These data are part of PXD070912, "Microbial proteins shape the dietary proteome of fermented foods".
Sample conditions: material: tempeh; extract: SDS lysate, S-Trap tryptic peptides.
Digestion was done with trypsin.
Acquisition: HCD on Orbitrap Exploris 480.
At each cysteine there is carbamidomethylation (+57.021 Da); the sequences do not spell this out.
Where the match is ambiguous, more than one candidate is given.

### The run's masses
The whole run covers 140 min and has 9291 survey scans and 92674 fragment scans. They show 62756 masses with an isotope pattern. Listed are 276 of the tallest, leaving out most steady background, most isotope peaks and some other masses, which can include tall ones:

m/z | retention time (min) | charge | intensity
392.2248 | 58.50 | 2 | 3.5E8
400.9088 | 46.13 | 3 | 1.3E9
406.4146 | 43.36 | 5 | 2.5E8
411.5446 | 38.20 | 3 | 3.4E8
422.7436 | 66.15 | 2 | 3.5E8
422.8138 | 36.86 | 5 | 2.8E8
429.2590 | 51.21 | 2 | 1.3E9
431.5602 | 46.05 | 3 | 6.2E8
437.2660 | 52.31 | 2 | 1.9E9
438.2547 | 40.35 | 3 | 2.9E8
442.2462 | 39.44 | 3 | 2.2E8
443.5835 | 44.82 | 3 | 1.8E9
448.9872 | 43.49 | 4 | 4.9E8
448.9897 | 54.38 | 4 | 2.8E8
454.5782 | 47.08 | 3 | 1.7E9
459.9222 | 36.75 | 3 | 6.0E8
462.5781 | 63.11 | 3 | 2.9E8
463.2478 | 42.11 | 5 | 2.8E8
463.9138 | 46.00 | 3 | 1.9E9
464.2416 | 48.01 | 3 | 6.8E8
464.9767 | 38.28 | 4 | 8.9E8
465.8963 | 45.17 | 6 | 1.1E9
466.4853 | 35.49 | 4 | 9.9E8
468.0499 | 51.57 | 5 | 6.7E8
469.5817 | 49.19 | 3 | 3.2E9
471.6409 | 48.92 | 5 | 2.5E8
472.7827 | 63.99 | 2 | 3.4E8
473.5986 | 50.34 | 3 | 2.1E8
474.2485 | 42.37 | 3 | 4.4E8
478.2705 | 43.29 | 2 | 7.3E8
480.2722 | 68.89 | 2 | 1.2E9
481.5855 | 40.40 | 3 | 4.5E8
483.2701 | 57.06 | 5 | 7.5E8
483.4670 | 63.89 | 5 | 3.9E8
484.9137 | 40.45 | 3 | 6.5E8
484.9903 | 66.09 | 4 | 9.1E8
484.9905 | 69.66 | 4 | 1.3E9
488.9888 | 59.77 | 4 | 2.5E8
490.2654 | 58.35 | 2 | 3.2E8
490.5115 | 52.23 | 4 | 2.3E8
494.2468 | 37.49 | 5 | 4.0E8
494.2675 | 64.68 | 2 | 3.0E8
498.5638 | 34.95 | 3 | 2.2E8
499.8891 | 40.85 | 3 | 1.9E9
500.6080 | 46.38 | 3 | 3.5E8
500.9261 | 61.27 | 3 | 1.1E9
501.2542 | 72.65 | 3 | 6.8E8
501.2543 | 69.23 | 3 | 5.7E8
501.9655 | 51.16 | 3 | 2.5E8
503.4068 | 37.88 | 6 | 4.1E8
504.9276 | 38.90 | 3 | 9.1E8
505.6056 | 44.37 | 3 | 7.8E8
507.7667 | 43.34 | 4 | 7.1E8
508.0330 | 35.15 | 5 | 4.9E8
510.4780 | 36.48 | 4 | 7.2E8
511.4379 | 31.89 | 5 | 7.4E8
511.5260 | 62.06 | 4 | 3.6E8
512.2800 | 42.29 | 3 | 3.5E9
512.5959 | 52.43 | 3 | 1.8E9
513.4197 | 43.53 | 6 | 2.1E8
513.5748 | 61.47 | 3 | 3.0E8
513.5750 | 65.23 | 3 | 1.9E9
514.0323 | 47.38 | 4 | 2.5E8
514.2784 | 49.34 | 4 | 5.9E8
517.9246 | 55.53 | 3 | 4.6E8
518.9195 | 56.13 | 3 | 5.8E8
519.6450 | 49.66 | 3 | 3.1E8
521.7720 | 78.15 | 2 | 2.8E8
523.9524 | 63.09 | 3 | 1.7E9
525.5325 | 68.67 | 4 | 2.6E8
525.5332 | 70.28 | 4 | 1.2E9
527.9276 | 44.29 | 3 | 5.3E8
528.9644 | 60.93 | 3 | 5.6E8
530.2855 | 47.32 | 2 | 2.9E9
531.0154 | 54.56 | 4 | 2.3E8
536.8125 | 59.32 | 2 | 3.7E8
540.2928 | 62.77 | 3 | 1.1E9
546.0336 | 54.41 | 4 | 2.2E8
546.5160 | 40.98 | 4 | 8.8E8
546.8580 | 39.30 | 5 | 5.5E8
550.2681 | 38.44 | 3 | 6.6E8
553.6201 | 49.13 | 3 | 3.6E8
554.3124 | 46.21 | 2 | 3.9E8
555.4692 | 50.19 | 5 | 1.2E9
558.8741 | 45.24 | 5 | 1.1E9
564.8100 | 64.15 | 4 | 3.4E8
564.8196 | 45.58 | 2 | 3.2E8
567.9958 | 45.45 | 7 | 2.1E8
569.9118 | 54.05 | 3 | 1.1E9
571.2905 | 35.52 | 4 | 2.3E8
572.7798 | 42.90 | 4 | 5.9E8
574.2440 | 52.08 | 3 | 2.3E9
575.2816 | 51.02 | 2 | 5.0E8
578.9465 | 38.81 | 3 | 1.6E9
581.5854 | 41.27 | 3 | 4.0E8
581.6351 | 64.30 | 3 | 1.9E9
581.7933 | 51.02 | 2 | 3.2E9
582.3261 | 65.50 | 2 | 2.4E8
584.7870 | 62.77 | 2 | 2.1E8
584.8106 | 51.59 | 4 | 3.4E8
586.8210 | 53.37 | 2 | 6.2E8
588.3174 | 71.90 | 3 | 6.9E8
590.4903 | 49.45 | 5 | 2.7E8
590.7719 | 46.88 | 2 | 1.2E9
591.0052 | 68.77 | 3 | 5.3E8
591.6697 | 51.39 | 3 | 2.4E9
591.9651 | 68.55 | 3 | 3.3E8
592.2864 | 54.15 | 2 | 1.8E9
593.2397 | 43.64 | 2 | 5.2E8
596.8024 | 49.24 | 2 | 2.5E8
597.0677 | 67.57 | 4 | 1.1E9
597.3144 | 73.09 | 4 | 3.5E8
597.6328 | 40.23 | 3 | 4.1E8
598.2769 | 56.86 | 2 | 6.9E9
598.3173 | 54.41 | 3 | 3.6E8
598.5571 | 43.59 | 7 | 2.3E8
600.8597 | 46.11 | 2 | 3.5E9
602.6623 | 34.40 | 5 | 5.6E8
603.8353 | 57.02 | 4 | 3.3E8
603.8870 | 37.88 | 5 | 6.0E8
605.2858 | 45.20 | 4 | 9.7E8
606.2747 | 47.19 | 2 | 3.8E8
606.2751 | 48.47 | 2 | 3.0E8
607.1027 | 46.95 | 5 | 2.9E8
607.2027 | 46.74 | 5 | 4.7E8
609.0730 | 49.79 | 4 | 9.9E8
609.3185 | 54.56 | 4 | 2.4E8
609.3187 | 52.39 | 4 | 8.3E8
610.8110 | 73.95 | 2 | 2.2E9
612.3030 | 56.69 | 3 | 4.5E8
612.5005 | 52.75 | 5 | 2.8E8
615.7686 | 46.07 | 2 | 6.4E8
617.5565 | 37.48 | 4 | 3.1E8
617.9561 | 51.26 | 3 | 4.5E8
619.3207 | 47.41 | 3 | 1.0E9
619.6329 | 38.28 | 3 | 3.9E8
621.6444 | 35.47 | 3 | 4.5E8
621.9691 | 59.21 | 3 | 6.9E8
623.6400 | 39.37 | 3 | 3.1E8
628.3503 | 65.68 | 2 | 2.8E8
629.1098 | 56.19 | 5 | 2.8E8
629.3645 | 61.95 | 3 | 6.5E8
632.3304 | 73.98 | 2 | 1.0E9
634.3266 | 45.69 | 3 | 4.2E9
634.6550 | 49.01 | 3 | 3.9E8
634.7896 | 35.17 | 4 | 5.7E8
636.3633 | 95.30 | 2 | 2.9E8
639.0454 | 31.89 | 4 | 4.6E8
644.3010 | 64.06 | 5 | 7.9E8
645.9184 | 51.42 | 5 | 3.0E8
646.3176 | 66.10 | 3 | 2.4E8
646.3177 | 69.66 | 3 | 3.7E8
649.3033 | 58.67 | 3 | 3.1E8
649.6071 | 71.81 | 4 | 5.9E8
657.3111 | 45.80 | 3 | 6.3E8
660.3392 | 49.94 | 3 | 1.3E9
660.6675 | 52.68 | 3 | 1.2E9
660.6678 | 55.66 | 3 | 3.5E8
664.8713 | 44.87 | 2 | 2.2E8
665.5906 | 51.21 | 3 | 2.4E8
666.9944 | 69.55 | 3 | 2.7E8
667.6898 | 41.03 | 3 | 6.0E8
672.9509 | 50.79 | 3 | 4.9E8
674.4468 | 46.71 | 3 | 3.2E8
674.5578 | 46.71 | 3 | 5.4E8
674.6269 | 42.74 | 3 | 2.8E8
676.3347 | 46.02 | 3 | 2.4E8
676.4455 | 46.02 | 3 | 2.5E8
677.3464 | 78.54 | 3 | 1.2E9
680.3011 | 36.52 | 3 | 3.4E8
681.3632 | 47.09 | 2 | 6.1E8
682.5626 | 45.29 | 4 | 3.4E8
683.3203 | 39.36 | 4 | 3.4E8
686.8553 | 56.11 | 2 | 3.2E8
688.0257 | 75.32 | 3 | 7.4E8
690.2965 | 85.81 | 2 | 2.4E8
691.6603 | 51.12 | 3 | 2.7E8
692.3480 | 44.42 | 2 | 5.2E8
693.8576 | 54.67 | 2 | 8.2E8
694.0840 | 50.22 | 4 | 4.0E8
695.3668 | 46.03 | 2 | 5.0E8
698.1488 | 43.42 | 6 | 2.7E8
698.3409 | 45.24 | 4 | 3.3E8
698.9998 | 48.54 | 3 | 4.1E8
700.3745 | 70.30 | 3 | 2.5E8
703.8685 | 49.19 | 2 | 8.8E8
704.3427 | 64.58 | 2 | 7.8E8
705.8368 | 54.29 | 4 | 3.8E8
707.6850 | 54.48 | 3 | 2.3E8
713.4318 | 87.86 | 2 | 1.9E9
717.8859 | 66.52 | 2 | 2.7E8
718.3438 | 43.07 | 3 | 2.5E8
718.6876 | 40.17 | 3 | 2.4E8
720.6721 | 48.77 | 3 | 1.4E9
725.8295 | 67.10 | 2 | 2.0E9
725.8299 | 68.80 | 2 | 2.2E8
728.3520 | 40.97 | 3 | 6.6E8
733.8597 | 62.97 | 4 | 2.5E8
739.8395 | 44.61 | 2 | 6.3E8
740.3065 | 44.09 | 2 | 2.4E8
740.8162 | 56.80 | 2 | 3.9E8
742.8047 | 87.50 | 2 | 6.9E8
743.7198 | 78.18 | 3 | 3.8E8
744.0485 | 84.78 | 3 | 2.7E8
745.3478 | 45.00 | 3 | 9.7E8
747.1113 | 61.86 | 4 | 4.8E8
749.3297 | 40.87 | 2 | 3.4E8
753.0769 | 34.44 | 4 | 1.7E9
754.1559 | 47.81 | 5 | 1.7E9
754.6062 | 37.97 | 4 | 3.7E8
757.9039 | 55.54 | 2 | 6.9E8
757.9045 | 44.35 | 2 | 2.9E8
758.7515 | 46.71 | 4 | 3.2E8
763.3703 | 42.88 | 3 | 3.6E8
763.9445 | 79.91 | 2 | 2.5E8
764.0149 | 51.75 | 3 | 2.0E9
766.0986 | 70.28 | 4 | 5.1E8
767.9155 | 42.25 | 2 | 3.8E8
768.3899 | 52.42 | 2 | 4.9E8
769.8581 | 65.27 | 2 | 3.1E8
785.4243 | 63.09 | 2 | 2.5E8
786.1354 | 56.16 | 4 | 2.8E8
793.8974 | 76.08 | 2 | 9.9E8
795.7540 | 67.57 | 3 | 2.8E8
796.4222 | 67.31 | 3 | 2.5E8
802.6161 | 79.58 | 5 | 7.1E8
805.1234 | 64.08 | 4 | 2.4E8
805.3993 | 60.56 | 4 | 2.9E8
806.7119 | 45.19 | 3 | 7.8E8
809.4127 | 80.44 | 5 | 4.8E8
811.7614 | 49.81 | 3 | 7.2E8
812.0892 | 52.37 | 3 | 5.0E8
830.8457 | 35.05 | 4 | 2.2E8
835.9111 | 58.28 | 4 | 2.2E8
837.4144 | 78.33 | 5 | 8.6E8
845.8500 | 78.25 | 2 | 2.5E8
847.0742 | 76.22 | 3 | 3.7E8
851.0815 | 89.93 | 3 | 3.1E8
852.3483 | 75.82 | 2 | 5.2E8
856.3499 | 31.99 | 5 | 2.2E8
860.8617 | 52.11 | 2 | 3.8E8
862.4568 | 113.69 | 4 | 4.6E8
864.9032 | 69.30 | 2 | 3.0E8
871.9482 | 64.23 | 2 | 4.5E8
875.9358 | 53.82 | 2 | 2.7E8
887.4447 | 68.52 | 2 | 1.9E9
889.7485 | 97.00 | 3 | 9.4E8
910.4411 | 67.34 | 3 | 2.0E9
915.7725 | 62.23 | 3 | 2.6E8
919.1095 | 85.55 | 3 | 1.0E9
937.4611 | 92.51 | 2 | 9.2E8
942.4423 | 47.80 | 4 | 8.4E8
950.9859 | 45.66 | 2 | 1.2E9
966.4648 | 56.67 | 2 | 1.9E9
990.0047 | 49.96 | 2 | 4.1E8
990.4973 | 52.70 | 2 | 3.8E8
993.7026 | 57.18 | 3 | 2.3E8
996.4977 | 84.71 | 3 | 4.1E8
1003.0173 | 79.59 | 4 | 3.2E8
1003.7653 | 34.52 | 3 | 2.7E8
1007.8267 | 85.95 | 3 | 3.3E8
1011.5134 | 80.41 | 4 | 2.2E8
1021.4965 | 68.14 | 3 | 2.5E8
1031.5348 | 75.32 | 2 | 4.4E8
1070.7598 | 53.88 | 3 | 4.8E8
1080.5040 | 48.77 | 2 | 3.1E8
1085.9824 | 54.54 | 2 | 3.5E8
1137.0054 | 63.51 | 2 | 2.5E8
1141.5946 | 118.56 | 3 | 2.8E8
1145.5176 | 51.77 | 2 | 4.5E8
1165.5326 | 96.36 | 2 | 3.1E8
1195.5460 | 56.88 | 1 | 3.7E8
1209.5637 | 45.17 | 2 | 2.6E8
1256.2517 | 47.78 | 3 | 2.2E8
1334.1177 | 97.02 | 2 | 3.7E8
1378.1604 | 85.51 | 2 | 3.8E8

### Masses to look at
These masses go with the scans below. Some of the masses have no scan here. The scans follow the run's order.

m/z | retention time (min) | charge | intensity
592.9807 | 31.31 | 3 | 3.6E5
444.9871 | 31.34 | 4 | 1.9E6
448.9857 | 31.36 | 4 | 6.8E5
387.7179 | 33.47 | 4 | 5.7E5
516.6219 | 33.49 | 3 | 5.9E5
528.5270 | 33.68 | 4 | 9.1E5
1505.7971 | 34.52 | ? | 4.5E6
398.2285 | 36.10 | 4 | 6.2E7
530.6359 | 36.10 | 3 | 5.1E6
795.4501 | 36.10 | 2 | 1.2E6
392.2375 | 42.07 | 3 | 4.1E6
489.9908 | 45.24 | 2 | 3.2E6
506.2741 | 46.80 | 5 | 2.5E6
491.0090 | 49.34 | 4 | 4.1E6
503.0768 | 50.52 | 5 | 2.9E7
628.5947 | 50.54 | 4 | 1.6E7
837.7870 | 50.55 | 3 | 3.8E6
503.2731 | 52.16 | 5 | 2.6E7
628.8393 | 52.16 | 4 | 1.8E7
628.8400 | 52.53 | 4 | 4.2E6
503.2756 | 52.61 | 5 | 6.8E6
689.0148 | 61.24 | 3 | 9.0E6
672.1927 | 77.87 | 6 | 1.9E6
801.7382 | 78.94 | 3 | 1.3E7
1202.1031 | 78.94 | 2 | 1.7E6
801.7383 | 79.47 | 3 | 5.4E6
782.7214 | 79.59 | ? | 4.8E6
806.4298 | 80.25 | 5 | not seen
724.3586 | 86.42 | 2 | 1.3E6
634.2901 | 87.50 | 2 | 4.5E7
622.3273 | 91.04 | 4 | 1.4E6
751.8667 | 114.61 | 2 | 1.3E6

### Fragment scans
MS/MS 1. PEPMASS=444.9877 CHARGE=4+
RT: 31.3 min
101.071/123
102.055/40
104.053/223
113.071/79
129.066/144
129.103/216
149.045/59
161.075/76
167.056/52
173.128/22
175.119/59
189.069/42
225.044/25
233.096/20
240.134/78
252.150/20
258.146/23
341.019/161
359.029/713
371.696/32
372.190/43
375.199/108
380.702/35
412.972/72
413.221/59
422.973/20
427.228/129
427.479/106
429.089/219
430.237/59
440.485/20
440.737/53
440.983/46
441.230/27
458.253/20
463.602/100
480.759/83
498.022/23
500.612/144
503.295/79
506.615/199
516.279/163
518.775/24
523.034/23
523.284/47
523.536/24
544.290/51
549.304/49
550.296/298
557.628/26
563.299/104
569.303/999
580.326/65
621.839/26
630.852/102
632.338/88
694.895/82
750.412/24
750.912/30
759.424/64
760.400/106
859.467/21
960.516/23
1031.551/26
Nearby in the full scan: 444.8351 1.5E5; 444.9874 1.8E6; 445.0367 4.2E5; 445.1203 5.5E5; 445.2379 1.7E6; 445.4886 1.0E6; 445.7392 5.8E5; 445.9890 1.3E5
Shortlist: {"AGMEKTKATVQEKAER": 0.99}
Peak annotations:
- 101.071: a(2)
- 102.055: imm(E)
- 104.053: imm(M)
- 129.066: b(2)
- 161.075: int(GM-28)
- 175.119: y(1)
- 189.069: int(GM)
- 240.134: int(EK-18)
- 252.150: y(4)^2+
- 258.146: int(EK)
- 371.696: y(6)-18^2+
- 372.190: y(6)-17^2+
- 375.199: y(3)
- 380.702: y(6)^2+
- 412.972: y(14)^4+
- 413.221: y(14)^4+ M+1
- 427.228: y(15)^4+
- 427.479: y(15)^4+ M+1
- 430.237: y(7)^2+
- 440.485: prec-18^4+
- 440.737: prec-17^4+
- 440.983: prec-17^4+ M+1
- 441.230: prec-17^4+ M+2
- 463.602: y(12)^3+
- 480.759: y(8)^2+
- 503.295: y(4)
- 506.615: y(13)^3+
- 516.279: y(9)^2+
- 550.296: y(14)^3+
- 569.303: y(15)^3+
- 580.326: y(10)^2+
- 621.839: y(11)-18^2+
- 630.852: y(11)^2+
- 632.338: y(5)
- 694.895: y(12)^2+
- 750.412: y(13)-18^2+
- 750.912: y(13)-17^2+
- 759.424: y(13)^2+
- 760.400: y(6)
- 859.467: y(7)
- 960.516: y(8)
- 1031.551: y(9)

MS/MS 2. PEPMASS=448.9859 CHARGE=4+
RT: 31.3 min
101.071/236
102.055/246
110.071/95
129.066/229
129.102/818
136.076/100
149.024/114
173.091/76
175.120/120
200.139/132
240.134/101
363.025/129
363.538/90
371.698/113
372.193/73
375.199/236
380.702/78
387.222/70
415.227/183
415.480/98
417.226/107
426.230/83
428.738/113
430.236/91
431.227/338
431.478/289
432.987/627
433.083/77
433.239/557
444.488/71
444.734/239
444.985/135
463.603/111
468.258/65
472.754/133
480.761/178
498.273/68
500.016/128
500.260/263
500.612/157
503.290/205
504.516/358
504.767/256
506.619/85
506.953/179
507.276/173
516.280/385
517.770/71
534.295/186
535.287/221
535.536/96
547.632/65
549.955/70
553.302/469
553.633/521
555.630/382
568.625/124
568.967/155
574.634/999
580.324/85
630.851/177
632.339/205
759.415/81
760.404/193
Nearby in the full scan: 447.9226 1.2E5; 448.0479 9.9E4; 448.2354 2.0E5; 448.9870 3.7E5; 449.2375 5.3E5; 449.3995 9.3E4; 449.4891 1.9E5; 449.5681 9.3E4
Relative to scan 1, the neutral mass is about 15.99 Da heavier. Shared peaks include scan 1's y(7)^2+, y(8)^2+, y(9)^2+, y(10)^2+, y(11)^2+, y(12)^3+, y(13)^2+ and y(13)^3+. Moved by the same mass, divided by the ion's charge: scan 1's y(14)^3+ to 555.630, y(15)^3+ to 574.634, y(15)^4+ to 431.227.
Shortlist: {"AGM(ox)EKTKATVQEKAER": 0.99}
Peak annotations:
- 101.071: a(2)
- 102.055: imm(E)
- 129.066: b(2)
- 175.120: y(1)
- 371.698: y(6)-18^2+
- 372.193: y(6)-17^2+
- 375.199: y(3)
- 380.702: y(6)^2+
- 387.222: y(10)^3+
- 430.236: y(7)^2+
- 431.227: y(15)^4+
- 431.478: y(15)^4+ M+1
- 432.987: prec-64^4+
- 433.239: prec-64^4+ M+1
- 444.488: prec-18^4+
- 444.734: prec-17^4+
- 444.985: prec-17^4+ M+1
- 463.603: y(12)^3+
- 480.761: y(8)^2+
- 503.290: y(4)
- 506.619: y(13)^3+
- 507.276: y(9)-18^2+
- 516.280: y(9)^2+
- 555.630: y(14)^3+
- 574.634: y(15)^3+
- 580.324: y(10)^2+
- 630.851: y(11)^2+
- 632.339: y(5)
- 759.415: y(13)^2+
- 760.404: y(6)

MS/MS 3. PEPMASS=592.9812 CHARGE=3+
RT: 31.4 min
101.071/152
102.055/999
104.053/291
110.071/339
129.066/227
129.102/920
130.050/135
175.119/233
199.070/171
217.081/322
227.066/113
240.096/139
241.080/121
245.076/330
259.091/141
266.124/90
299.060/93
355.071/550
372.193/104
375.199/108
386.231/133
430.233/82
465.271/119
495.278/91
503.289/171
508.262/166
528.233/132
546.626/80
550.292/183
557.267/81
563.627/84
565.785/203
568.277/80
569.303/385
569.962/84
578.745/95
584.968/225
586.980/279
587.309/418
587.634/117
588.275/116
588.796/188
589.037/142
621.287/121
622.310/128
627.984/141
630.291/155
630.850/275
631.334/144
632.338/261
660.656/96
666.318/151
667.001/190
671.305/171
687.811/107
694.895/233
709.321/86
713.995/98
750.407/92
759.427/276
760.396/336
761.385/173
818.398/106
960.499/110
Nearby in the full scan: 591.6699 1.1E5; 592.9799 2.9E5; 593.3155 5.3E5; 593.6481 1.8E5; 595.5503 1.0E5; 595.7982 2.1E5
Same neutral mass as scan 1, in a different charge state and at about the same time. Shared peaks include that scan's y(6), y(7)^2+, y(8), y(11)^2+, y(12)^2+, y(13)^2+, y(14)^3+ and y(15)^3+.
Shortlist: {"AGMEKTKATVQEKAER": 0.99}
Peak annotations:
- 101.071: a(2)
- 102.055: imm(E)
- 104.053: imm(M)
- 129.066: b(2)
- 175.119: y(1)
- 372.193: y(6)-17^2+
- 375.199: y(3)
- 430.233: y(7)^2+
- 503.289: y(4)
- 550.292: y(14)^3+
- 569.303: y(15)^3+
- 586.980: prec-18^3+
- 587.309: prec-17^3+
- 630.850: y(11)^2+
- 632.338: y(5)
- 694.895: y(12)^2+
- 750.407: y(13)-18^2+
- 759.427: y(13)^2+
- 760.396: y(6)
- 960.499: y(8)

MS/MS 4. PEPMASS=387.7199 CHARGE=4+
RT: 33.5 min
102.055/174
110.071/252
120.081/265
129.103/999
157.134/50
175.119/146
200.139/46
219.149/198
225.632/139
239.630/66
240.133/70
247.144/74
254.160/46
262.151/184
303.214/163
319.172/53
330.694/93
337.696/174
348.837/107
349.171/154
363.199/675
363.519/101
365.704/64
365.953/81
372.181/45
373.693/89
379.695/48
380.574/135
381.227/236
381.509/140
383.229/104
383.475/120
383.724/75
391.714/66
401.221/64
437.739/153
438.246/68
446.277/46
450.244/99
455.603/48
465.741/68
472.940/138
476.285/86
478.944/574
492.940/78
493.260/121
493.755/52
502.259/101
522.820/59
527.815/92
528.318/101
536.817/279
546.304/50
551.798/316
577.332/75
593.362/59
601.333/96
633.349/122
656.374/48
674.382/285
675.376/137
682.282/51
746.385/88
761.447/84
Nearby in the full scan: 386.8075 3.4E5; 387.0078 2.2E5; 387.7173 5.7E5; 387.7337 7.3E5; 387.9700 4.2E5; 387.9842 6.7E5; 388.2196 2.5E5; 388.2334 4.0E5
Shortlist: {"AKFVVEKAEQDKR": 0.99}
Peak annotations:
- 102.055: imm(E)
- 120.081: imm(F)
- 175.119: y(1)
- 200.139: b(2)
- 303.214: y(2)
- 337.696: b(6)^2+
- 373.693: y(6)^2+
- 401.221: y(10)^3+
- 437.739: y(7)^2+
- 446.277: b(4)
- 450.244: y(11)^3+
- 492.940: y(12)^3+
- 493.260: y(8)-18^2+
- 493.755: y(8)-17^2+
- 502.259: y(8)^2+
- 528.318: b(5)-17
- 546.304: y(4)
- 551.798: y(9)^2+
- 601.333: y(10)^2+
- 656.374: b(6)-18
- 674.382: b(6)
- 746.385: y(6)

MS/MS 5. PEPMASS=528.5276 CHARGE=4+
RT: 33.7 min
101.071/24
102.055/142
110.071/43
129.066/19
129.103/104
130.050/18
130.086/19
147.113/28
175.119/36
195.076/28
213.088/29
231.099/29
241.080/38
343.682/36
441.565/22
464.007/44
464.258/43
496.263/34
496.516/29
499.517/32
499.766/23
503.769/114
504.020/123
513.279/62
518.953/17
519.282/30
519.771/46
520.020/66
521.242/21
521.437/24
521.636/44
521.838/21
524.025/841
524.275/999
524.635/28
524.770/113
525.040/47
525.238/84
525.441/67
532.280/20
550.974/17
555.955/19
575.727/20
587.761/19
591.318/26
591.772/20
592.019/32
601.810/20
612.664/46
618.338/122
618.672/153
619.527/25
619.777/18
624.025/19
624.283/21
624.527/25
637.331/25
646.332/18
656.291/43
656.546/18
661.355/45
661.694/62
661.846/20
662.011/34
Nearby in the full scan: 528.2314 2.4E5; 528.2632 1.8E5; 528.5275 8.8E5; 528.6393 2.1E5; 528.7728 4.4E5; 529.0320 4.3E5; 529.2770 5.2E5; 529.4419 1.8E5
Shortlist: unassigned

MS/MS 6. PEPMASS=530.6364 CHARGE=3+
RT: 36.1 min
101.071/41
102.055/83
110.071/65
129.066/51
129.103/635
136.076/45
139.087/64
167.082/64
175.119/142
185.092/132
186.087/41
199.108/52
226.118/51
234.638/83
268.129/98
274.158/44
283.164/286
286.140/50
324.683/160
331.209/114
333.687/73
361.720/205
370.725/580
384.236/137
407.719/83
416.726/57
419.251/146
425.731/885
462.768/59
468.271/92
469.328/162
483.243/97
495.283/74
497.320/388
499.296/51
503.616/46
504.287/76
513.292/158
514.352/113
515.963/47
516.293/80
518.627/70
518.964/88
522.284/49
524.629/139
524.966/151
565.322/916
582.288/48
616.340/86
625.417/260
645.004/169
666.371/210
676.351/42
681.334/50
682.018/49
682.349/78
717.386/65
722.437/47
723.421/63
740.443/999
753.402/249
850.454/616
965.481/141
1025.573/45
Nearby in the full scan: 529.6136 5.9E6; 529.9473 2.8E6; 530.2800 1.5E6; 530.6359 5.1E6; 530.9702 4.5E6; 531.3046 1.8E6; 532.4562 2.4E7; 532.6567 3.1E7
Shortlist: {"RGVAIKDPSTPHGVR": 0.99}
Peak annotations:
- 110.071: imm(H)
- 167.082: int(PS-18)
- 175.119: y(1)
- 185.092: int(PS)
- 199.108: int(TP)
- 234.638: y(4)^2+
- 268.129: int(PST-18)
- 283.164: y(5)^2+
- 286.140: int(PST)
- 324.683: y(6)-18^2+
- 331.209: y(3)
- 333.687: y(6)^2+
- 361.720: b(7)-18^2+
- 370.725: b(7)^2+
- 384.236: b(4)
- 416.726: y(8)-18^2+
- 419.251: b(8)^2+
- 425.731: y(8)^2+
- 462.768: b(9)^2+
- 468.271: y(4)
- 469.328: a(5)
- 483.243: y(9)^2+
- 497.320: b(5)
- 504.287: b(10)-18^2+
- 513.292: b(10)^2+
- 524.629: prec-18^3+
- 524.966: prec-18^3+ M+1
- 565.322: y(5)
- 625.417: b(6)
- 666.371: y(6)
- 722.437: b(7)-18
- 723.421: b(7)-17
- 740.443: b(7)
- 753.402: y(7)
- 850.454: y(8)
- 965.481: y(9)
- 1025.573: b(10)

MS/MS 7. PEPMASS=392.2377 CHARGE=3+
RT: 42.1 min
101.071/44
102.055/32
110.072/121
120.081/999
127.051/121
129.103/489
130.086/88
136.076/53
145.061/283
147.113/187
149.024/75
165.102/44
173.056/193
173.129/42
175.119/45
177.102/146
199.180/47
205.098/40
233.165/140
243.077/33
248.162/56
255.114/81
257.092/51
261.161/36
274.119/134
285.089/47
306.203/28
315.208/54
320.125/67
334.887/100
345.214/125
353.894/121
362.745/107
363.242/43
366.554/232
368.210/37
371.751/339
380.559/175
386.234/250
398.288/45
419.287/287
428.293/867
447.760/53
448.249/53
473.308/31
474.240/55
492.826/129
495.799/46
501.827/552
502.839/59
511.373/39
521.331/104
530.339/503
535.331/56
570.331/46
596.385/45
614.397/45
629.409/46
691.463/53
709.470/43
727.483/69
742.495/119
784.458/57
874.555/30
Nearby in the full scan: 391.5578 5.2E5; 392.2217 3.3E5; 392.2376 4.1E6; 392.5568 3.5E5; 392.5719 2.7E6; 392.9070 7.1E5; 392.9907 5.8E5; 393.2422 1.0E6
Shortlist: {"DGFIIRKPTK": 0.99}
Peak annotations:
- 120.081: imm(F)
- 129.103: y(1)-18
- 130.086: y(1)-17
- 145.061: a(2)
- 147.113: y(1)
- 173.056: b(2)
- 177.102: int(GF-28)
- 205.098: int(GF)
- 233.165: int(FI-28)
- 248.162: y(2)
- 261.161: int(FI)
- 306.203: y(5)-18^2+
- 315.208: y(5)^2+
- 320.125: b(3)
- 334.887: y(8)^3+
- 345.214: y(3)
- 353.894: y(9)^3+
- 362.745: y(6)-18^2+
- 371.751: y(6)^2+
- 386.234: prec-18^3+
- 398.288: int(IRK)
- 419.287: y(7)-18^2+
- 428.293: y(7)^2+
- 473.308: y(4)
- 492.826: y(8)-18^2+
- 501.827: y(8)^2+
- 511.373: int(IIRK)
- 521.331: y(9)-18^2+
- 530.339: y(9)^2+
- 629.409: y(5)
- 742.495: y(6)

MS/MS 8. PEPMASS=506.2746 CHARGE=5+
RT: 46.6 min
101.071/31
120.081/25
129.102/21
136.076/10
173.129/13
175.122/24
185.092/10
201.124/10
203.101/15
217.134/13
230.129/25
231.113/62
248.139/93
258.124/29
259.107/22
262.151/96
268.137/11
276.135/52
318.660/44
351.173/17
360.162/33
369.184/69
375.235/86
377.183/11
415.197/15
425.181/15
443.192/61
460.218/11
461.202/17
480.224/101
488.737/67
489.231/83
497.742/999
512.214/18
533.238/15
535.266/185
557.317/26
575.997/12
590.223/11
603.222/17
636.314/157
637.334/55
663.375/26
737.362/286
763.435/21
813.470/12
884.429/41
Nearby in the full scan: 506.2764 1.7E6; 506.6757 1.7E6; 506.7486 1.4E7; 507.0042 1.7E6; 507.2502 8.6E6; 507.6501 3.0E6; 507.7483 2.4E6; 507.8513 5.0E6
Shortlist: {"AAM(ox)ENGVLTVTVPKEEDKKPQVK": 0.60, "another sequence or form": 0.40}
Peak annotations:
- 101.071: imm(Q)
- 129.102: y(1)-18
- 575.997: y(15)^3+
- 590.223: b(6)
- 663.375: y(11)^2+
- 763.435: y(13)^2+
Probable co-eluting peptide: QFTTCLSR, 2+, precursor 506.75. Ions: y(2) 262.151, b(2) 276.135, y(3) 375.235, b(3) 377.183, y(4) 535.266, y(5) 636.314, y(6) 737.362, y(7) 884.429

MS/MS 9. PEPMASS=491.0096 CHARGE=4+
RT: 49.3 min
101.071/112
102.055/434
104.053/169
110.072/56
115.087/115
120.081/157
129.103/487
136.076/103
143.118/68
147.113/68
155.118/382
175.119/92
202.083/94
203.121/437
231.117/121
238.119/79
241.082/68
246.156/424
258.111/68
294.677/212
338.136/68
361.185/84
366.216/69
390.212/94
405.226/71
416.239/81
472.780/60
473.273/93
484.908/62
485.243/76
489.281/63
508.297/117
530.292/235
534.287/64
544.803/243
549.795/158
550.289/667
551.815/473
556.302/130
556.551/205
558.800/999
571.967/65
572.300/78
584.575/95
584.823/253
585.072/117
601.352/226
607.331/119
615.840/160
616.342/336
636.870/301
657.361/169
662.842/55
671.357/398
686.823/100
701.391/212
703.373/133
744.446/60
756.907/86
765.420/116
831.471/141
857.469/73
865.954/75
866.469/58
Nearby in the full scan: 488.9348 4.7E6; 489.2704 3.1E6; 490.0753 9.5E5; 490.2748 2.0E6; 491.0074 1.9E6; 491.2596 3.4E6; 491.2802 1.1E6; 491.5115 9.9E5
Shortlist: {"VMSNQEAVSAIKDVKDAR": 0.99}
Peak annotations:
- 101.071: imm(Q)
- 102.055: imm(E)
- 104.053: imm(M)
- 175.119: y(1)
- 203.121: a(2)
- 231.117: b(2)
- 246.156: y(2)
- 294.677: y(5)^2+
- 361.185: y(3)
- 416.239: y(7)^2+
- 472.780: y(8)^2+
- 489.281: y(4)
- 508.297: y(9)^2+
- 534.287: b(15)^3+
- 551.815: y(10)^2+
- 601.352: y(11)^2+
- 636.870: y(12)^2+
- 701.391: y(13)^2+
- 703.373: y(6)
- 756.907: y(14)-17^2+
- 765.420: y(14)^2+
- 831.471: y(7)
- 865.954: y(16)^2+

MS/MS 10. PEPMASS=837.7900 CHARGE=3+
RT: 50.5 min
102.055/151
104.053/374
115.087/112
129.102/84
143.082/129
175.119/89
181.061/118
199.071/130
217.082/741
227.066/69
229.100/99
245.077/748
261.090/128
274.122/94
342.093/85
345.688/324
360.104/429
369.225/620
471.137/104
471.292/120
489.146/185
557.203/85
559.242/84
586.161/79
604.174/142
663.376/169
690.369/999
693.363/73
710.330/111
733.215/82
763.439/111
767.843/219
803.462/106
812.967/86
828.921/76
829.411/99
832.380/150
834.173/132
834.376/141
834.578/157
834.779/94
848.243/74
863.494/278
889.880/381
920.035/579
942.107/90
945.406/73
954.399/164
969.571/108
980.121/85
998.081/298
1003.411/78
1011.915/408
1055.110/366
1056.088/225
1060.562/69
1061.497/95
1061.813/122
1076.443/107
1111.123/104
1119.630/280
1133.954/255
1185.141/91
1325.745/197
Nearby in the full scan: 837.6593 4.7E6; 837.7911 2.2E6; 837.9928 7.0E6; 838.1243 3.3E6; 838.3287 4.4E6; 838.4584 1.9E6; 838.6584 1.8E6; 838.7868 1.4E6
Shortlist: {"AAMENGVLTVTVPKEEDKKPQVK": 0.99}
Peak annotations:
- 102.055: imm(E)
- 104.053: imm(M)
- 115.087: a(2)
- 129.102: y(1)-18
- 143.082: b(2)
- 274.122: b(3)
- 471.292: y(4)
- 557.203: b(6)-17
- 663.376: y(11)^2+
- 763.439: y(13)^2+
- 812.967: y(14)^2+
- 863.494: y(15)^2+
- 920.035: y(16)^2+
- 969.571: y(17)^2+
- 998.081: y(18)^2+
- 1055.110: y(19)^2+
- 1060.562: b(20)-18^2+
- 1119.630: y(20)^2+
- 1185.141: y(21)^2+
- 1325.745: y(11)

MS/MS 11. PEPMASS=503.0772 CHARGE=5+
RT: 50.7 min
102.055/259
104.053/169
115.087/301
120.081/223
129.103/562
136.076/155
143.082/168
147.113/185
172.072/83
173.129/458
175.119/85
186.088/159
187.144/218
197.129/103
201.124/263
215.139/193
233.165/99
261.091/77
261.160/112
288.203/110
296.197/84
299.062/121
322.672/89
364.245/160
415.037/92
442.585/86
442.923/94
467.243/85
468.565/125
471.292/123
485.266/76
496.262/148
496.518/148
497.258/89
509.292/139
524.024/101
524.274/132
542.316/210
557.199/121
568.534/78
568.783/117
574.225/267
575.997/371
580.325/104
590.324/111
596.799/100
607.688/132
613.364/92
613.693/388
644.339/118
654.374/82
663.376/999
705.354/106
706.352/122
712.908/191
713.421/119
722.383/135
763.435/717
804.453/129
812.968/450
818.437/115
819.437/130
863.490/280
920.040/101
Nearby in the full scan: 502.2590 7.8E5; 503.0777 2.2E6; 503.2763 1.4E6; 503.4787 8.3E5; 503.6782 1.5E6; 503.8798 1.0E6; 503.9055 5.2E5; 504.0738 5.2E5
The same neutral mass as scan 10, at another charge and at about the same time. Shared peaks include scan 10's b(2), y(4), y(11)^2+, y(13)^2+, y(14)^2+, y(15)^2+ and y(16)^2+.
Shortlist: {"AAMENGVLTVTVPKEEDKKPQVK": 0.99}
Peak annotations:
- 102.055: imm(E)
- 104.053: imm(M)
- 115.087: a(2)
- 129.103: y(1)-18
- 143.082: b(2)
- 147.113: y(1)
- 172.072: int(NG)
- 173.129: int(TV-28)
- 187.144: int(LT-28)
- 197.129: int(VP)
- 201.124: int(TV)
- 215.139: int(LT)
- 261.091: int(ME)
- 364.245: y(6)^2+
- 442.585: y(11)^3+
- 442.923: y(11)^3+ M+1
- 471.292: y(4)
- 509.292: y(13)^3+
- 542.316: y(14)^3+
- 557.199: b(6)-17
- 574.225: b(6)
- 575.997: y(15)^3+
- 613.693: y(16)^3+
- 654.374: y(11)-18^2+
- 663.376: y(11)^2+
- 712.908: y(12)^2+
- 763.435: y(13)^2+
- 804.453: y(14)-17^2+
- 812.968: y(14)^2+
- 863.490: y(15)^2+
- 920.040: y(16)^2+

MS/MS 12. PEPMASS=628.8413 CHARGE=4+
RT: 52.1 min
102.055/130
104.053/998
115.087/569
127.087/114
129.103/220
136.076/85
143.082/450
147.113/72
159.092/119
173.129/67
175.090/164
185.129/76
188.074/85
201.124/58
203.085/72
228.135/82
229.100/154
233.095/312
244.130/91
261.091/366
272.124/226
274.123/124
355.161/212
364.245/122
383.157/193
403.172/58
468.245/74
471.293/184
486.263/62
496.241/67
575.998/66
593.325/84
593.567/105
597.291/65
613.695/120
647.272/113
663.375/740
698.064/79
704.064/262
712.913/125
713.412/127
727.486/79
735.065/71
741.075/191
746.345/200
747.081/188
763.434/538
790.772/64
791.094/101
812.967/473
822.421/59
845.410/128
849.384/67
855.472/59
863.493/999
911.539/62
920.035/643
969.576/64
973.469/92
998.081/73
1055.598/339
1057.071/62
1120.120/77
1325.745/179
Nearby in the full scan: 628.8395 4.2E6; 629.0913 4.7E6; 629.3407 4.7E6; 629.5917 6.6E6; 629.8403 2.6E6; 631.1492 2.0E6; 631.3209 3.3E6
Compared with scan 11, the neutral mass is about 0.99 Da heavier. Recurring here: that scan's y(11)^2+, y(12)^2+, y(13)^2+, y(14)^2+, y(15)^2+, y(15)^3+, y(16)^2+ and y(16)^3+.
Shortlist: {"AAMEN(deam)GVLTVTVPKEEDKKPQVK": 0.95}
Peak annotations:
- 102.055: imm(E)
- 104.053: imm(M)
- 115.087: a(2)
- 129.103: y(1)-18
- 143.082: b(2)
- 147.113: y(1)
- 173.129: int(TV-28)
- 175.090: int(AM-28)
- 201.124: int(TV)
- 203.085: int(AM)
- 228.135: int(QV)
- 233.095: int(ME-28)
- 244.130: int(DK)
- 261.091: int(ME)
- 272.124: int(N(deam)GV)
- 274.123: b(3)
- 364.245: y(6)^2+
- 471.293: y(4)
- 575.998: y(15)^3+
- 593.325: y(21)^4+
- 613.695: y(16)^3+
- 663.375: y(11)^2+
- 704.064: y(19)^3+
- 712.913: y(12)^2+
- 713.412: y(12)^2+ M+1
- 727.486: y(6)
- 747.081: y(20)^3+
- 763.434: y(13)^2+
- 812.967: y(14)^2+
- 863.493: y(15)^2+
- 920.035: y(16)^2+
- 969.576: y(17)^2+
- 998.081: y(18)^2+
- 1055.598: y(19)^2+
- 1120.120: y(20)^2+
- 1325.745: y(11)

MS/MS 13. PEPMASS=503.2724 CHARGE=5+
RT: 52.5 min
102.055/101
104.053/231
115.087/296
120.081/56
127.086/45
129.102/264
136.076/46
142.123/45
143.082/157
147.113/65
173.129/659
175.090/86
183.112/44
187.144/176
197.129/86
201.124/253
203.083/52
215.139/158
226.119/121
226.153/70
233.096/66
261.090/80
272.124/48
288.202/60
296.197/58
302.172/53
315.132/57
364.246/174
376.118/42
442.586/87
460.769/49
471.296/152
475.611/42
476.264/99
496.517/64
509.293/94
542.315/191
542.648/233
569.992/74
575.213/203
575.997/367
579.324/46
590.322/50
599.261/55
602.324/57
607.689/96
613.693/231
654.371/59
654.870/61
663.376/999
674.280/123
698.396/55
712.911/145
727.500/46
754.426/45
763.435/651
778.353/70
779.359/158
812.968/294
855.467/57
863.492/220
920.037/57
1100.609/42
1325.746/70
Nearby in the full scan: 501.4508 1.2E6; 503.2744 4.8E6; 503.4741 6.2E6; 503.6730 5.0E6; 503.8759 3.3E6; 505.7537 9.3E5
The same neutral mass as scan 12, at another charge and at about the same time. Shared peaks include that scan's y(11)^2+, y(12)^2+, y(13)^2+, y(14)^2+, y(15)^2+, y(15)^3+, y(16)^2+ and y(16)^3+.
Shortlist: {"AAMEN(deam)GVLTVTVPKEEDKKPQVK": 0.95}
Peak annotations:
- 102.055: imm(E)
- 104.053: imm(M)
- 115.087: a(2)
- 129.102: y(1)-18
- 143.082: b(2)
- 147.113: y(1)
- 173.129: int(TV-28)
- 183.112: int(TV-18)
- 187.144: int(LT-28)
- 197.129: int(VP)
- 201.124: int(TV)
- 215.139: int(LT)
- 226.119: int(PQ)
- 233.096: int(ME-28)
- 261.090: int(ME)
- 272.124: int(N(deam)GV)
- 302.172: int(TVT)
- 364.246: y(6)^2+
- 376.118: int(MEN(deam))
- 442.586: y(11)^3+
- 471.296: y(4)
- 475.611: y(12)^3+
- 509.293: y(13)^3+
- 542.315: y(14)^3+
- 542.648: y(14)^3+ M+1
- 575.213: b(6)
- 575.997: y(15)^3+
- 613.693: y(16)^3+
- 654.371: y(11)-18^2+
- 654.870: y(11)-18^2+ M+1
- 663.376: y(11)^2+
- 674.280: b(7)
- 712.911: y(12)^2+
- 754.426: y(13)-18^2+
- 763.435: y(13)^2+
- 812.968: y(14)^2+
- 863.492: y(15)^2+
- 920.037: y(16)^2+
- 1325.746: y(11)

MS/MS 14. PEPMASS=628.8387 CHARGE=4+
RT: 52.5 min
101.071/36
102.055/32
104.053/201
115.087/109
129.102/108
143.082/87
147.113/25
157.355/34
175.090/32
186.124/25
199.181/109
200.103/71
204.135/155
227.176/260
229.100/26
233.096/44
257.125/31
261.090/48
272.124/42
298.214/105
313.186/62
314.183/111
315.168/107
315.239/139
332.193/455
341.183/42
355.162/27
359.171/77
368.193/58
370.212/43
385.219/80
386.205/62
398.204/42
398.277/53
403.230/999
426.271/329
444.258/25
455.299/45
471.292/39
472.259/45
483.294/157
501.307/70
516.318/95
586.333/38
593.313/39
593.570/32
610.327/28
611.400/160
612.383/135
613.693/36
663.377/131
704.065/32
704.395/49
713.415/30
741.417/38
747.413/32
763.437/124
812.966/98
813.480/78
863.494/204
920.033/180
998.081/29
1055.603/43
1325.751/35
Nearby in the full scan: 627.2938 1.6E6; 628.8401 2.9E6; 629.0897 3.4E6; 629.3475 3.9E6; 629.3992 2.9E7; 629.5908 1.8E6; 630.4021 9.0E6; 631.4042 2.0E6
The same neutral mass as scan 13, in a different charge state and at about the same time. Recurring here: scan 13's y(4), y(11), y(11)^2+, y(13)^2+, y(14)^2+, y(15)^2+, y(16)^2+ and y(16)^3+.
Shortlist: {"AAMEN(deam)GVLTVTVPKEEDKKPQVK": 0.85, "another sequence or form": 0.15}
Peak annotations:
- 101.071: imm(Q)
- 102.055: imm(E)
- 104.053: imm(M)
- 115.087: a(2)
- 129.102: y(1)-18
- 143.082: b(2)
- 147.113: y(1)
- 272.124: int(N(deam)GV)
- 426.271: int(TVPK)
- 471.292: y(4)
- 613.693: y(16)^3+
- 663.377: y(11)^2+
- 704.065: y(19)^3+
- 704.395: y(12)-17^2+
- 763.437: y(13)^2+
- 812.966: y(14)^2+
- 863.494: y(15)^2+
- 920.033: y(16)^2+
- 998.081: y(18)^2+
- 1055.603: y(19)^2+
- 1325.751: y(11)

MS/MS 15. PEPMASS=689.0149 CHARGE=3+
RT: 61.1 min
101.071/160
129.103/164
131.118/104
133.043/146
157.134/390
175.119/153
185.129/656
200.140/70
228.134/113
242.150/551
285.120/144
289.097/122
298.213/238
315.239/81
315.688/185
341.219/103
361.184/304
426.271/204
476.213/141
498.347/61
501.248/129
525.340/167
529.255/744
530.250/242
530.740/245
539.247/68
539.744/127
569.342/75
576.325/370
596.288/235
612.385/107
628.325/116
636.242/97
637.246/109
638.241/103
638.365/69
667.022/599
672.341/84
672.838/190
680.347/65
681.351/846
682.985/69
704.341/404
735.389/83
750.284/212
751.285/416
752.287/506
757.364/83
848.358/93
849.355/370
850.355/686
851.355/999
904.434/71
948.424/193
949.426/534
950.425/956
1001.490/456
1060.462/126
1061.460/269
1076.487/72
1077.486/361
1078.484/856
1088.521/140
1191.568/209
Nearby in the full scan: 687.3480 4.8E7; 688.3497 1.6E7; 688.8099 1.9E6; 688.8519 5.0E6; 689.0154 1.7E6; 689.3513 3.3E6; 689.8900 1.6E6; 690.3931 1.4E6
Shortlist: no peptide assigned

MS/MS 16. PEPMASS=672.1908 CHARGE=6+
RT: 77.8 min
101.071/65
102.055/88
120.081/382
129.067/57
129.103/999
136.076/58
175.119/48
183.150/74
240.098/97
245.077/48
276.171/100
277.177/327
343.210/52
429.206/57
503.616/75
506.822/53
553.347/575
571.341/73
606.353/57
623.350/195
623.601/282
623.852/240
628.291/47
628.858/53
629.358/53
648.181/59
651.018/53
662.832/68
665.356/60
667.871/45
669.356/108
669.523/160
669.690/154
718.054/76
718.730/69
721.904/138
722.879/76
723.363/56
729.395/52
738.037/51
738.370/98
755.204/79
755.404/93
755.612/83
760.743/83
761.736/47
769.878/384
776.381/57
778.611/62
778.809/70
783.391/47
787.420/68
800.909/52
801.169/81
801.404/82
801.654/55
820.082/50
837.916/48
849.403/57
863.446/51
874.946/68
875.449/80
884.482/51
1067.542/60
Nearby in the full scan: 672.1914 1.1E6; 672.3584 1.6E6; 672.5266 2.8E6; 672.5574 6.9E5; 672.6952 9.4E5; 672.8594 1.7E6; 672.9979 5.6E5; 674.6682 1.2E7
Shortlist: {"(ac)-SQEQLKKPQGEQDPIKYGDVFKVSDELAFKPIAPR": 0.90}
Peak annotations:
- 101.071: imm(Q)
- 102.055: a(1)
- 120.081: imm(F)
- 136.076: imm(Y)
- 175.119: y(1)
- 240.098: b(2)-18
- 245.077: int(DE)
- 276.171: int(FK)
- 277.177: y(5)^2+
- 343.210: y(3)
- 506.822: y(9)^2+
- 553.347: y(5)
- 571.341: y(10)^2+
- 606.353: y(16)^3+
- 628.291: b(5)
- 628.858: y(11)^2+
- 629.358: y(11)^2+ M+1
- 669.356: prec-17^6+
- 669.523: prec-17^6+ M+1
- 669.690: prec-17^6+ M+2
- 718.054: y(19)^3+
- 721.904: y(13)^2+
- 738.037: b(19)^3+
- 738.370: b(19)^3+ M+1
- 769.878: b(13)^2+
- 820.082: b(21)^3+
- 874.946: b(15)^2+
- 875.449: b(15)^2+ M+1
- 884.482: b(7)
- 1067.542: b(28)^3+

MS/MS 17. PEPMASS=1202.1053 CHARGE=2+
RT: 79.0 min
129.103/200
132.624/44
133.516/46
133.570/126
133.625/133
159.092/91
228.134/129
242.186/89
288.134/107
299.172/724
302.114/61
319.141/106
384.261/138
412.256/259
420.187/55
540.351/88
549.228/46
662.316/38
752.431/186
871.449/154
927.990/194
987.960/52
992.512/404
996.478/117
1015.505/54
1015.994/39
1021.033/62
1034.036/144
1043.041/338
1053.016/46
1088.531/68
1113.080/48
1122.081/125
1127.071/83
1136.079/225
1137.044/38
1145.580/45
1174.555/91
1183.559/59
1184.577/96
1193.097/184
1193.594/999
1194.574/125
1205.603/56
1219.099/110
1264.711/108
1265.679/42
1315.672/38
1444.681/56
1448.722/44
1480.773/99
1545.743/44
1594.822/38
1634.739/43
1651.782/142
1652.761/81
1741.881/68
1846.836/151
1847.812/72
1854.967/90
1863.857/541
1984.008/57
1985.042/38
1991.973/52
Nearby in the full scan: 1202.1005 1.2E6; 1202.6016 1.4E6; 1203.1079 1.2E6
Shortlist: {"LNALKPDNRIESEGGFIETWN": 0.99}
Peak annotations:
- 159.092: imm(W)
- 228.134: b(2)
- 242.186: int(LK)
- 288.134: int(TW)
- 299.172: b(3)
- 302.114: y(2)-17
- 319.141: y(2)
- 384.261: a(4)
- 412.256: b(4)
- 420.187: y(3)
- 540.351: b(5)
- 549.228: y(4)
- 662.316: y(5)
- 752.431: b(7)
- 871.449: b(16)^2+
- 927.990: b(17)^2+
- 987.960: y(17)-17^2+
- 992.512: b(18)^2+
- 996.478: y(17)^2+
- 1034.036: b(19)-18^2+
- 1043.041: b(19)^2+
- 1053.016: y(18)^2+
- 1088.531: y(19)^2+
- 1127.071: b(20)-18^2+
- 1136.079: b(20)^2+
- 1137.044: y(20)-17^2+
- 1145.580: y(20)^2+
- 1193.097: prec-18^2+
- 1193.594: prec-17^2+
- 1264.711: b(11)
- 1480.773: b(13)
- 1594.822: b(15)
- 1634.739: y(14)-17
- 1651.782: y(14)
- 1741.881: b(16)
- 1846.836: y(16)-17
- 1854.967: b(17)
- 1863.857: y(16)
- 1984.008: b(18)
- 1991.973: y(17)

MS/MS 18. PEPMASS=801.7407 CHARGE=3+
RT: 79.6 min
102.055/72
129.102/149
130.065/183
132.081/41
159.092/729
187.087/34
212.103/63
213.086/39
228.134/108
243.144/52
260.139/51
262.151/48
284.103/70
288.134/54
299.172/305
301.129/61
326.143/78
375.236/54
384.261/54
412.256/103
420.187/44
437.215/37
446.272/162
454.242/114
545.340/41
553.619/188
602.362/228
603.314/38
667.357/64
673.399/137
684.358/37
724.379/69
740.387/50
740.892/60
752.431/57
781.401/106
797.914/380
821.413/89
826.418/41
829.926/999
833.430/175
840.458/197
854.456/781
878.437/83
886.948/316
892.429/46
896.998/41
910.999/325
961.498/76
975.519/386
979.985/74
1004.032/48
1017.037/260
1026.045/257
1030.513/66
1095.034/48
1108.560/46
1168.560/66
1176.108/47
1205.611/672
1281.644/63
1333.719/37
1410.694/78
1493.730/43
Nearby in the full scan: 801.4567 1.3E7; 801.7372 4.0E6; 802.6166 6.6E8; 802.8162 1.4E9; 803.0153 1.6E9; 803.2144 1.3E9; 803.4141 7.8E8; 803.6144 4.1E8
Same neutral mass as scan 17, at another charge. The peaks in common include that scan's b(2), b(3), b(4), b(7) and y(3).
Shortlist: {"LNALKPDNRIESEGGFIETWN": 0.85, "another sequence or form": 0.15}
Peak annotations:
- 102.055: imm(E)
- 159.092: imm(W)
- 228.134: b(2)
- 299.172: b(3)
- 301.129: y(2)-18
- 384.261: a(4)
- 412.256: b(4)
- 420.187: y(3)
- 740.892: b(13)^2+
- 752.431: b(7)
- 797.914: b(15)^2+
- 1333.719: b(12)-18

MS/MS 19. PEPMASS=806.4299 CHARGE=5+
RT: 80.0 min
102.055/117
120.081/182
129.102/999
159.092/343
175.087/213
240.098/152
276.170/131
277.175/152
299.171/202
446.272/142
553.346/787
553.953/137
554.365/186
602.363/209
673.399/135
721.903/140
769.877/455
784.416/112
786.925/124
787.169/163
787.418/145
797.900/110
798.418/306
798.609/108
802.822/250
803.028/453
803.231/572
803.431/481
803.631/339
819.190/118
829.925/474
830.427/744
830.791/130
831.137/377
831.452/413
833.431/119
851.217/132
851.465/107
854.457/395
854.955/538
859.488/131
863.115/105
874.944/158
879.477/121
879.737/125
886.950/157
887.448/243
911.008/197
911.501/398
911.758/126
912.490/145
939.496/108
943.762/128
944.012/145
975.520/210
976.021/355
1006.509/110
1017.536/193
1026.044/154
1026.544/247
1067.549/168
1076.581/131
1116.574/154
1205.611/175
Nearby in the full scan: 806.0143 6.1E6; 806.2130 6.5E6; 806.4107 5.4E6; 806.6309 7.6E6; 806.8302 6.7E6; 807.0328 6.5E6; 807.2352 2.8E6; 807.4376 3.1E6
The same neutral mass as scan 16, in a different charge state, but 2 min later. The peaks in common include scan 16's b(13)^2+, b(15)^2+, b(28)^3+, y(5), y(5)^2+ and y(13)^2+.
Shortlist: {"(ac)-SQEQLKKPQGEQDPIKYGDVFKVSDELAFKPIAPR": 0.55, "another sequence or form": 0.45}
Peak annotations:
- 102.055: a(1)
- 120.081: imm(F)
- 240.098: b(2)-18
- 277.175: y(5)^2+
- 553.346: y(5)
- 721.903: y(13)^2+
- 769.877: b(13)^2+
- 802.822: prec-18^5+
- 803.028: prec-17^5+
- 803.231: prec-17^5+ M+1
- 803.431: prec-17^5+ M+2
- 803.631: prec-17^5+ M+3
- 830.791: y(22)^3+
- 859.488: y(15)^2+
- 874.944: b(15)^2+
- 1067.549: b(28)^3+
- 1076.581: y(19)^2+
- 1116.574: b(29)^3+

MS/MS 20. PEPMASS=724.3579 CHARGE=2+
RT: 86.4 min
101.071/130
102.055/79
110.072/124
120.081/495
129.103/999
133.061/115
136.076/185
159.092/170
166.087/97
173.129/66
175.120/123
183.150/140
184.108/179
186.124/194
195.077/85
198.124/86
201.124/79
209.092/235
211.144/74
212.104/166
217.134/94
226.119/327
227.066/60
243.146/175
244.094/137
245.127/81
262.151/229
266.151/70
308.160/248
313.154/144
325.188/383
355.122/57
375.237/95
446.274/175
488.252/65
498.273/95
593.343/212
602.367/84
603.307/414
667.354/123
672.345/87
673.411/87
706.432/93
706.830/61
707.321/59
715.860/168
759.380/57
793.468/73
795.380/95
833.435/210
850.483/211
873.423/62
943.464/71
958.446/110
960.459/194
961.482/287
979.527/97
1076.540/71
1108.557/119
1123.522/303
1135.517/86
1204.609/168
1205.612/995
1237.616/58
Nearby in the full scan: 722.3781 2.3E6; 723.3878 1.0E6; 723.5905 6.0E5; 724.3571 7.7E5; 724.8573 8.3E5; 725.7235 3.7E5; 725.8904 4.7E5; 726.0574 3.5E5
Shortlist: {"NPIYSNNFGKFF": 0.99}
Peak annotations:
- 120.081: imm(F)
- 136.076: imm(Y)
- 166.087: y(1)
- 184.108: a(2)
- 195.077: b(2)-17
- 212.104: b(2)
- 308.160: b(3)-17
- 313.154: y(2)
- 325.188: b(3)
- 488.252: b(4)
- 498.273: y(4)
- 759.380: y(6)
- 873.423: y(7)
- 960.459: y(8)
- 1123.522: y(9)

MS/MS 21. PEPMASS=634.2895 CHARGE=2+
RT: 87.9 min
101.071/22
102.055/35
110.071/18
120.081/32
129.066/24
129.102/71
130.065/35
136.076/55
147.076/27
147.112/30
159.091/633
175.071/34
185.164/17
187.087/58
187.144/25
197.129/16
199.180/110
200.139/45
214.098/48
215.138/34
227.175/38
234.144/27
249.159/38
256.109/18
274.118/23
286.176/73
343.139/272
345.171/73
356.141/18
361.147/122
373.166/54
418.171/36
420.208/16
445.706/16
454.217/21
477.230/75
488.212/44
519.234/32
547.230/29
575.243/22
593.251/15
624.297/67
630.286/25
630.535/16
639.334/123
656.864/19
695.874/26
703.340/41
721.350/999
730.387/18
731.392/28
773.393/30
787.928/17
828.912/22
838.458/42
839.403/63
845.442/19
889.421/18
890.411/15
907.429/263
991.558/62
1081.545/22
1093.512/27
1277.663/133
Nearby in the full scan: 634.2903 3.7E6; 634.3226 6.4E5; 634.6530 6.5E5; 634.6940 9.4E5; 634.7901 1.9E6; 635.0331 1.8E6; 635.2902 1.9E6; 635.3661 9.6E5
Shortlist: {"SSWWPFGGESK": 0.99}
Peak annotations:
- 102.055: imm(E)
- 120.081: imm(F)
- 129.102: y(1)-18
- 147.076: a(2)
- 147.112: y(1)
- 159.091: imm(W)
- 175.071: b(2)
- 234.144: y(2)
- 256.109: int(SW-18)
- 274.118: int(SW)
- 343.139: b(3)-18
- 345.171: int(WW-28)
- 361.147: b(3)
- 373.166: int(WW)
- 420.208: y(4)
- 445.706: y(8)-17^2+
- 454.217: y(8)^2+
- 477.230: y(5)
- 488.212: int(PFGGE)
- 519.234: a(4)
- 547.230: b(4)
- 575.243: int(PFGGES)
- 624.297: y(6)
- 703.340: y(7)-18
- 721.350: y(7)
- 889.421: y(8)-18
- 907.429: y(8)
- 1093.512: y(9)

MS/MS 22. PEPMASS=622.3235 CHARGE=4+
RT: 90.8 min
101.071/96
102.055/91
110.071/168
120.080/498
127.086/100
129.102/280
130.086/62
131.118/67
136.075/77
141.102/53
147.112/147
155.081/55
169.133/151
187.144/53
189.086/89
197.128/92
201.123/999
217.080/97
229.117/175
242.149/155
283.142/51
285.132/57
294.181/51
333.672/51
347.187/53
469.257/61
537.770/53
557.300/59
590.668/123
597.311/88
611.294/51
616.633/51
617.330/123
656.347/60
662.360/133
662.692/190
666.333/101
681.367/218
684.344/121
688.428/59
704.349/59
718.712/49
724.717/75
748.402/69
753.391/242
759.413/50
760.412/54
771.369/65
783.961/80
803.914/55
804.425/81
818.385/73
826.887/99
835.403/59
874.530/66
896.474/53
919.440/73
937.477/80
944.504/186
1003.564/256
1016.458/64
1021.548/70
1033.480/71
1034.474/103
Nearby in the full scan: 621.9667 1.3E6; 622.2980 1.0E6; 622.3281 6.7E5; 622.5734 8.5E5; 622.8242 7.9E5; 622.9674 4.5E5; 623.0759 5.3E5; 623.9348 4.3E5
Shortlist: {"DISEGPPAIKLSGFHGTELGWFK": 0.90}
Peak annotations:
- 102.055: imm(E)
- 110.071: imm(H)
- 120.080: imm(F)
- 127.086: int(GP-28)
- 129.102: y(1)-18
- 130.086: y(1)-17
- 147.112: y(1)
- 155.081: int(GP)
- 189.086: int(SE-28)
- 201.123: a(2)
- 217.080: int(SE)
- 229.117: b(2)
- 294.181: y(2)
- 537.770: y(9)^2+
- 662.360: y(18)^3+
- 662.692: y(18)^3+ M+1
- 681.367: y(19)^3+
- 753.391: y(21)^3+
- 803.914: b(16)^2+
- 937.477: y(8)
- 944.504: y(17)^2+
- 1021.548: y(19)^2+
Probable co-eluting peptide: HFLAQSFNTNEDIAEK, 3+, precursor 621.96. Ions: b(2) 285.132, b(4) 469.257, b(5) 597.311, b(6) 684.344, y(6) 704.349, y(7) 818.385, y(8) 919.440, y(9) 1033.480

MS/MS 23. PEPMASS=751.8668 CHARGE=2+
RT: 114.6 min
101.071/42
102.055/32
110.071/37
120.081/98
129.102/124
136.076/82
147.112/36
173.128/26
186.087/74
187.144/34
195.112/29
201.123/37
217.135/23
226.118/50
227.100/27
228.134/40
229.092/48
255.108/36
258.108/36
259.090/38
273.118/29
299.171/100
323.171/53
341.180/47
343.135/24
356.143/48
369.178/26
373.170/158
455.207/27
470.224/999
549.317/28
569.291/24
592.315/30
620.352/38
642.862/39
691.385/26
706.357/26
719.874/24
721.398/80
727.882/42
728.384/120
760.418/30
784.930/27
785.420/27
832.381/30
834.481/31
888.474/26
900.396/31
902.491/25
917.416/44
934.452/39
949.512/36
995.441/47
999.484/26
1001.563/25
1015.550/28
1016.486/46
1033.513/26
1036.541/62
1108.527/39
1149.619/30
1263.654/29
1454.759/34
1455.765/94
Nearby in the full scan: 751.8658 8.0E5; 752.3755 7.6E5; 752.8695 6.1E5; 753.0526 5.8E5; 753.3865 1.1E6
Shortlist: {"NNNPFSFLVPPQE": 0.90}
Peak annotations:
- 101.071: imm(Q)
- 102.055: imm(E)
- 120.081: imm(F)
- 195.112: int(PP)
- 226.118: int(PQ)
- 229.092: b(2)
- 258.108: y(2)-18
- 259.090: y(2)-17
- 323.171: int(PPQ)
- 343.135: b(3)
- 356.143: y(3)-17
- 373.170: y(3)
- 470.224: y(4)
- 569.291: y(5)
- 592.315: int(PFSFL)
- 691.385: int(PFSFLV)
- 917.416: b(8)-17
- 1016.486: b(9)-17
- 1033.513: b(9)

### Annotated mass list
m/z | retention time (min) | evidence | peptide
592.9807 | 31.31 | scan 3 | AGMEKTKATVQEKAER
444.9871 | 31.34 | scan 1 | AGMEKTKATVQEKAER
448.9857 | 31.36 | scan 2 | AGM(ox)EKTKATVQEKAER
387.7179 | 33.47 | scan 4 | AKFVVEKAEQDKR
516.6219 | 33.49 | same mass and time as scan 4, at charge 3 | AKFVVEKAEQDKR
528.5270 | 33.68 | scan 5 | no label
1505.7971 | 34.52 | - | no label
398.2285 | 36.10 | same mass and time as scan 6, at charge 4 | RGVAIKDPSTPHGVR
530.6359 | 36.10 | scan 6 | RGVAIKDPSTPHGVR
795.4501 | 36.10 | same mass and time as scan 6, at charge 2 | RGVAIKDPSTPHGVR
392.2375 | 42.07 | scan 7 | DGFIIRKPTK
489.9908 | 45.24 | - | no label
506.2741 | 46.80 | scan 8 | AAM(ox)ENGVLTVTVPKEEDKKPQVK (uncertain)
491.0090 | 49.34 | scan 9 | VMSNQEAVSAIKDVKDAR
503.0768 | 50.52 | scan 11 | AAMENGVLTVTVPKEEDKKPQVK
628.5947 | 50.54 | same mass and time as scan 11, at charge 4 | AAMENGVLTVTVPKEEDKKPQVK
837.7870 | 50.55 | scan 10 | AAMENGVLTVTVPKEEDKKPQVK
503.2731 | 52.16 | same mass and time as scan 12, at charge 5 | AAMEN(deam)GVLTVTVPKEEDKKPQVK
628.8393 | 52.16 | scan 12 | AAMEN(deam)GVLTVTVPKEEDKKPQVK
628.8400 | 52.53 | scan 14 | AAMEN(deam)GVLTVTVPKEEDKKPQVK
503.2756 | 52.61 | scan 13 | AAMEN(deam)GVLTVTVPKEEDKKPQVK
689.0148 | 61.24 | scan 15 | no label
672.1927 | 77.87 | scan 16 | (ac)-SQEQLKKPQGEQDPIKYGDVFKVSDELAFKPIAPR
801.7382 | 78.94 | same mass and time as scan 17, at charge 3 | LNALKPDNRIESEGGFIETWN
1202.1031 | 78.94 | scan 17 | LNALKPDNRIESEGGFIETWN
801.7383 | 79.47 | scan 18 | LNALKPDNRIESEGGFIETWN
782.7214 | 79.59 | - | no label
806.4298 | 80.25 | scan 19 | (ac)-SQEQLKKPQGEQDPIKYGDVFKVSDELAFKPIAPR (uncertain)
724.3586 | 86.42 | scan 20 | NPIYSNNFGKFF
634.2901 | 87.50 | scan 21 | SSWWPFGGESK
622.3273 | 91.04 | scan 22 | DISEGPPAIKLSGFHGTELGWFK
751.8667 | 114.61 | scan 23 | NNNPFSFLVPPQE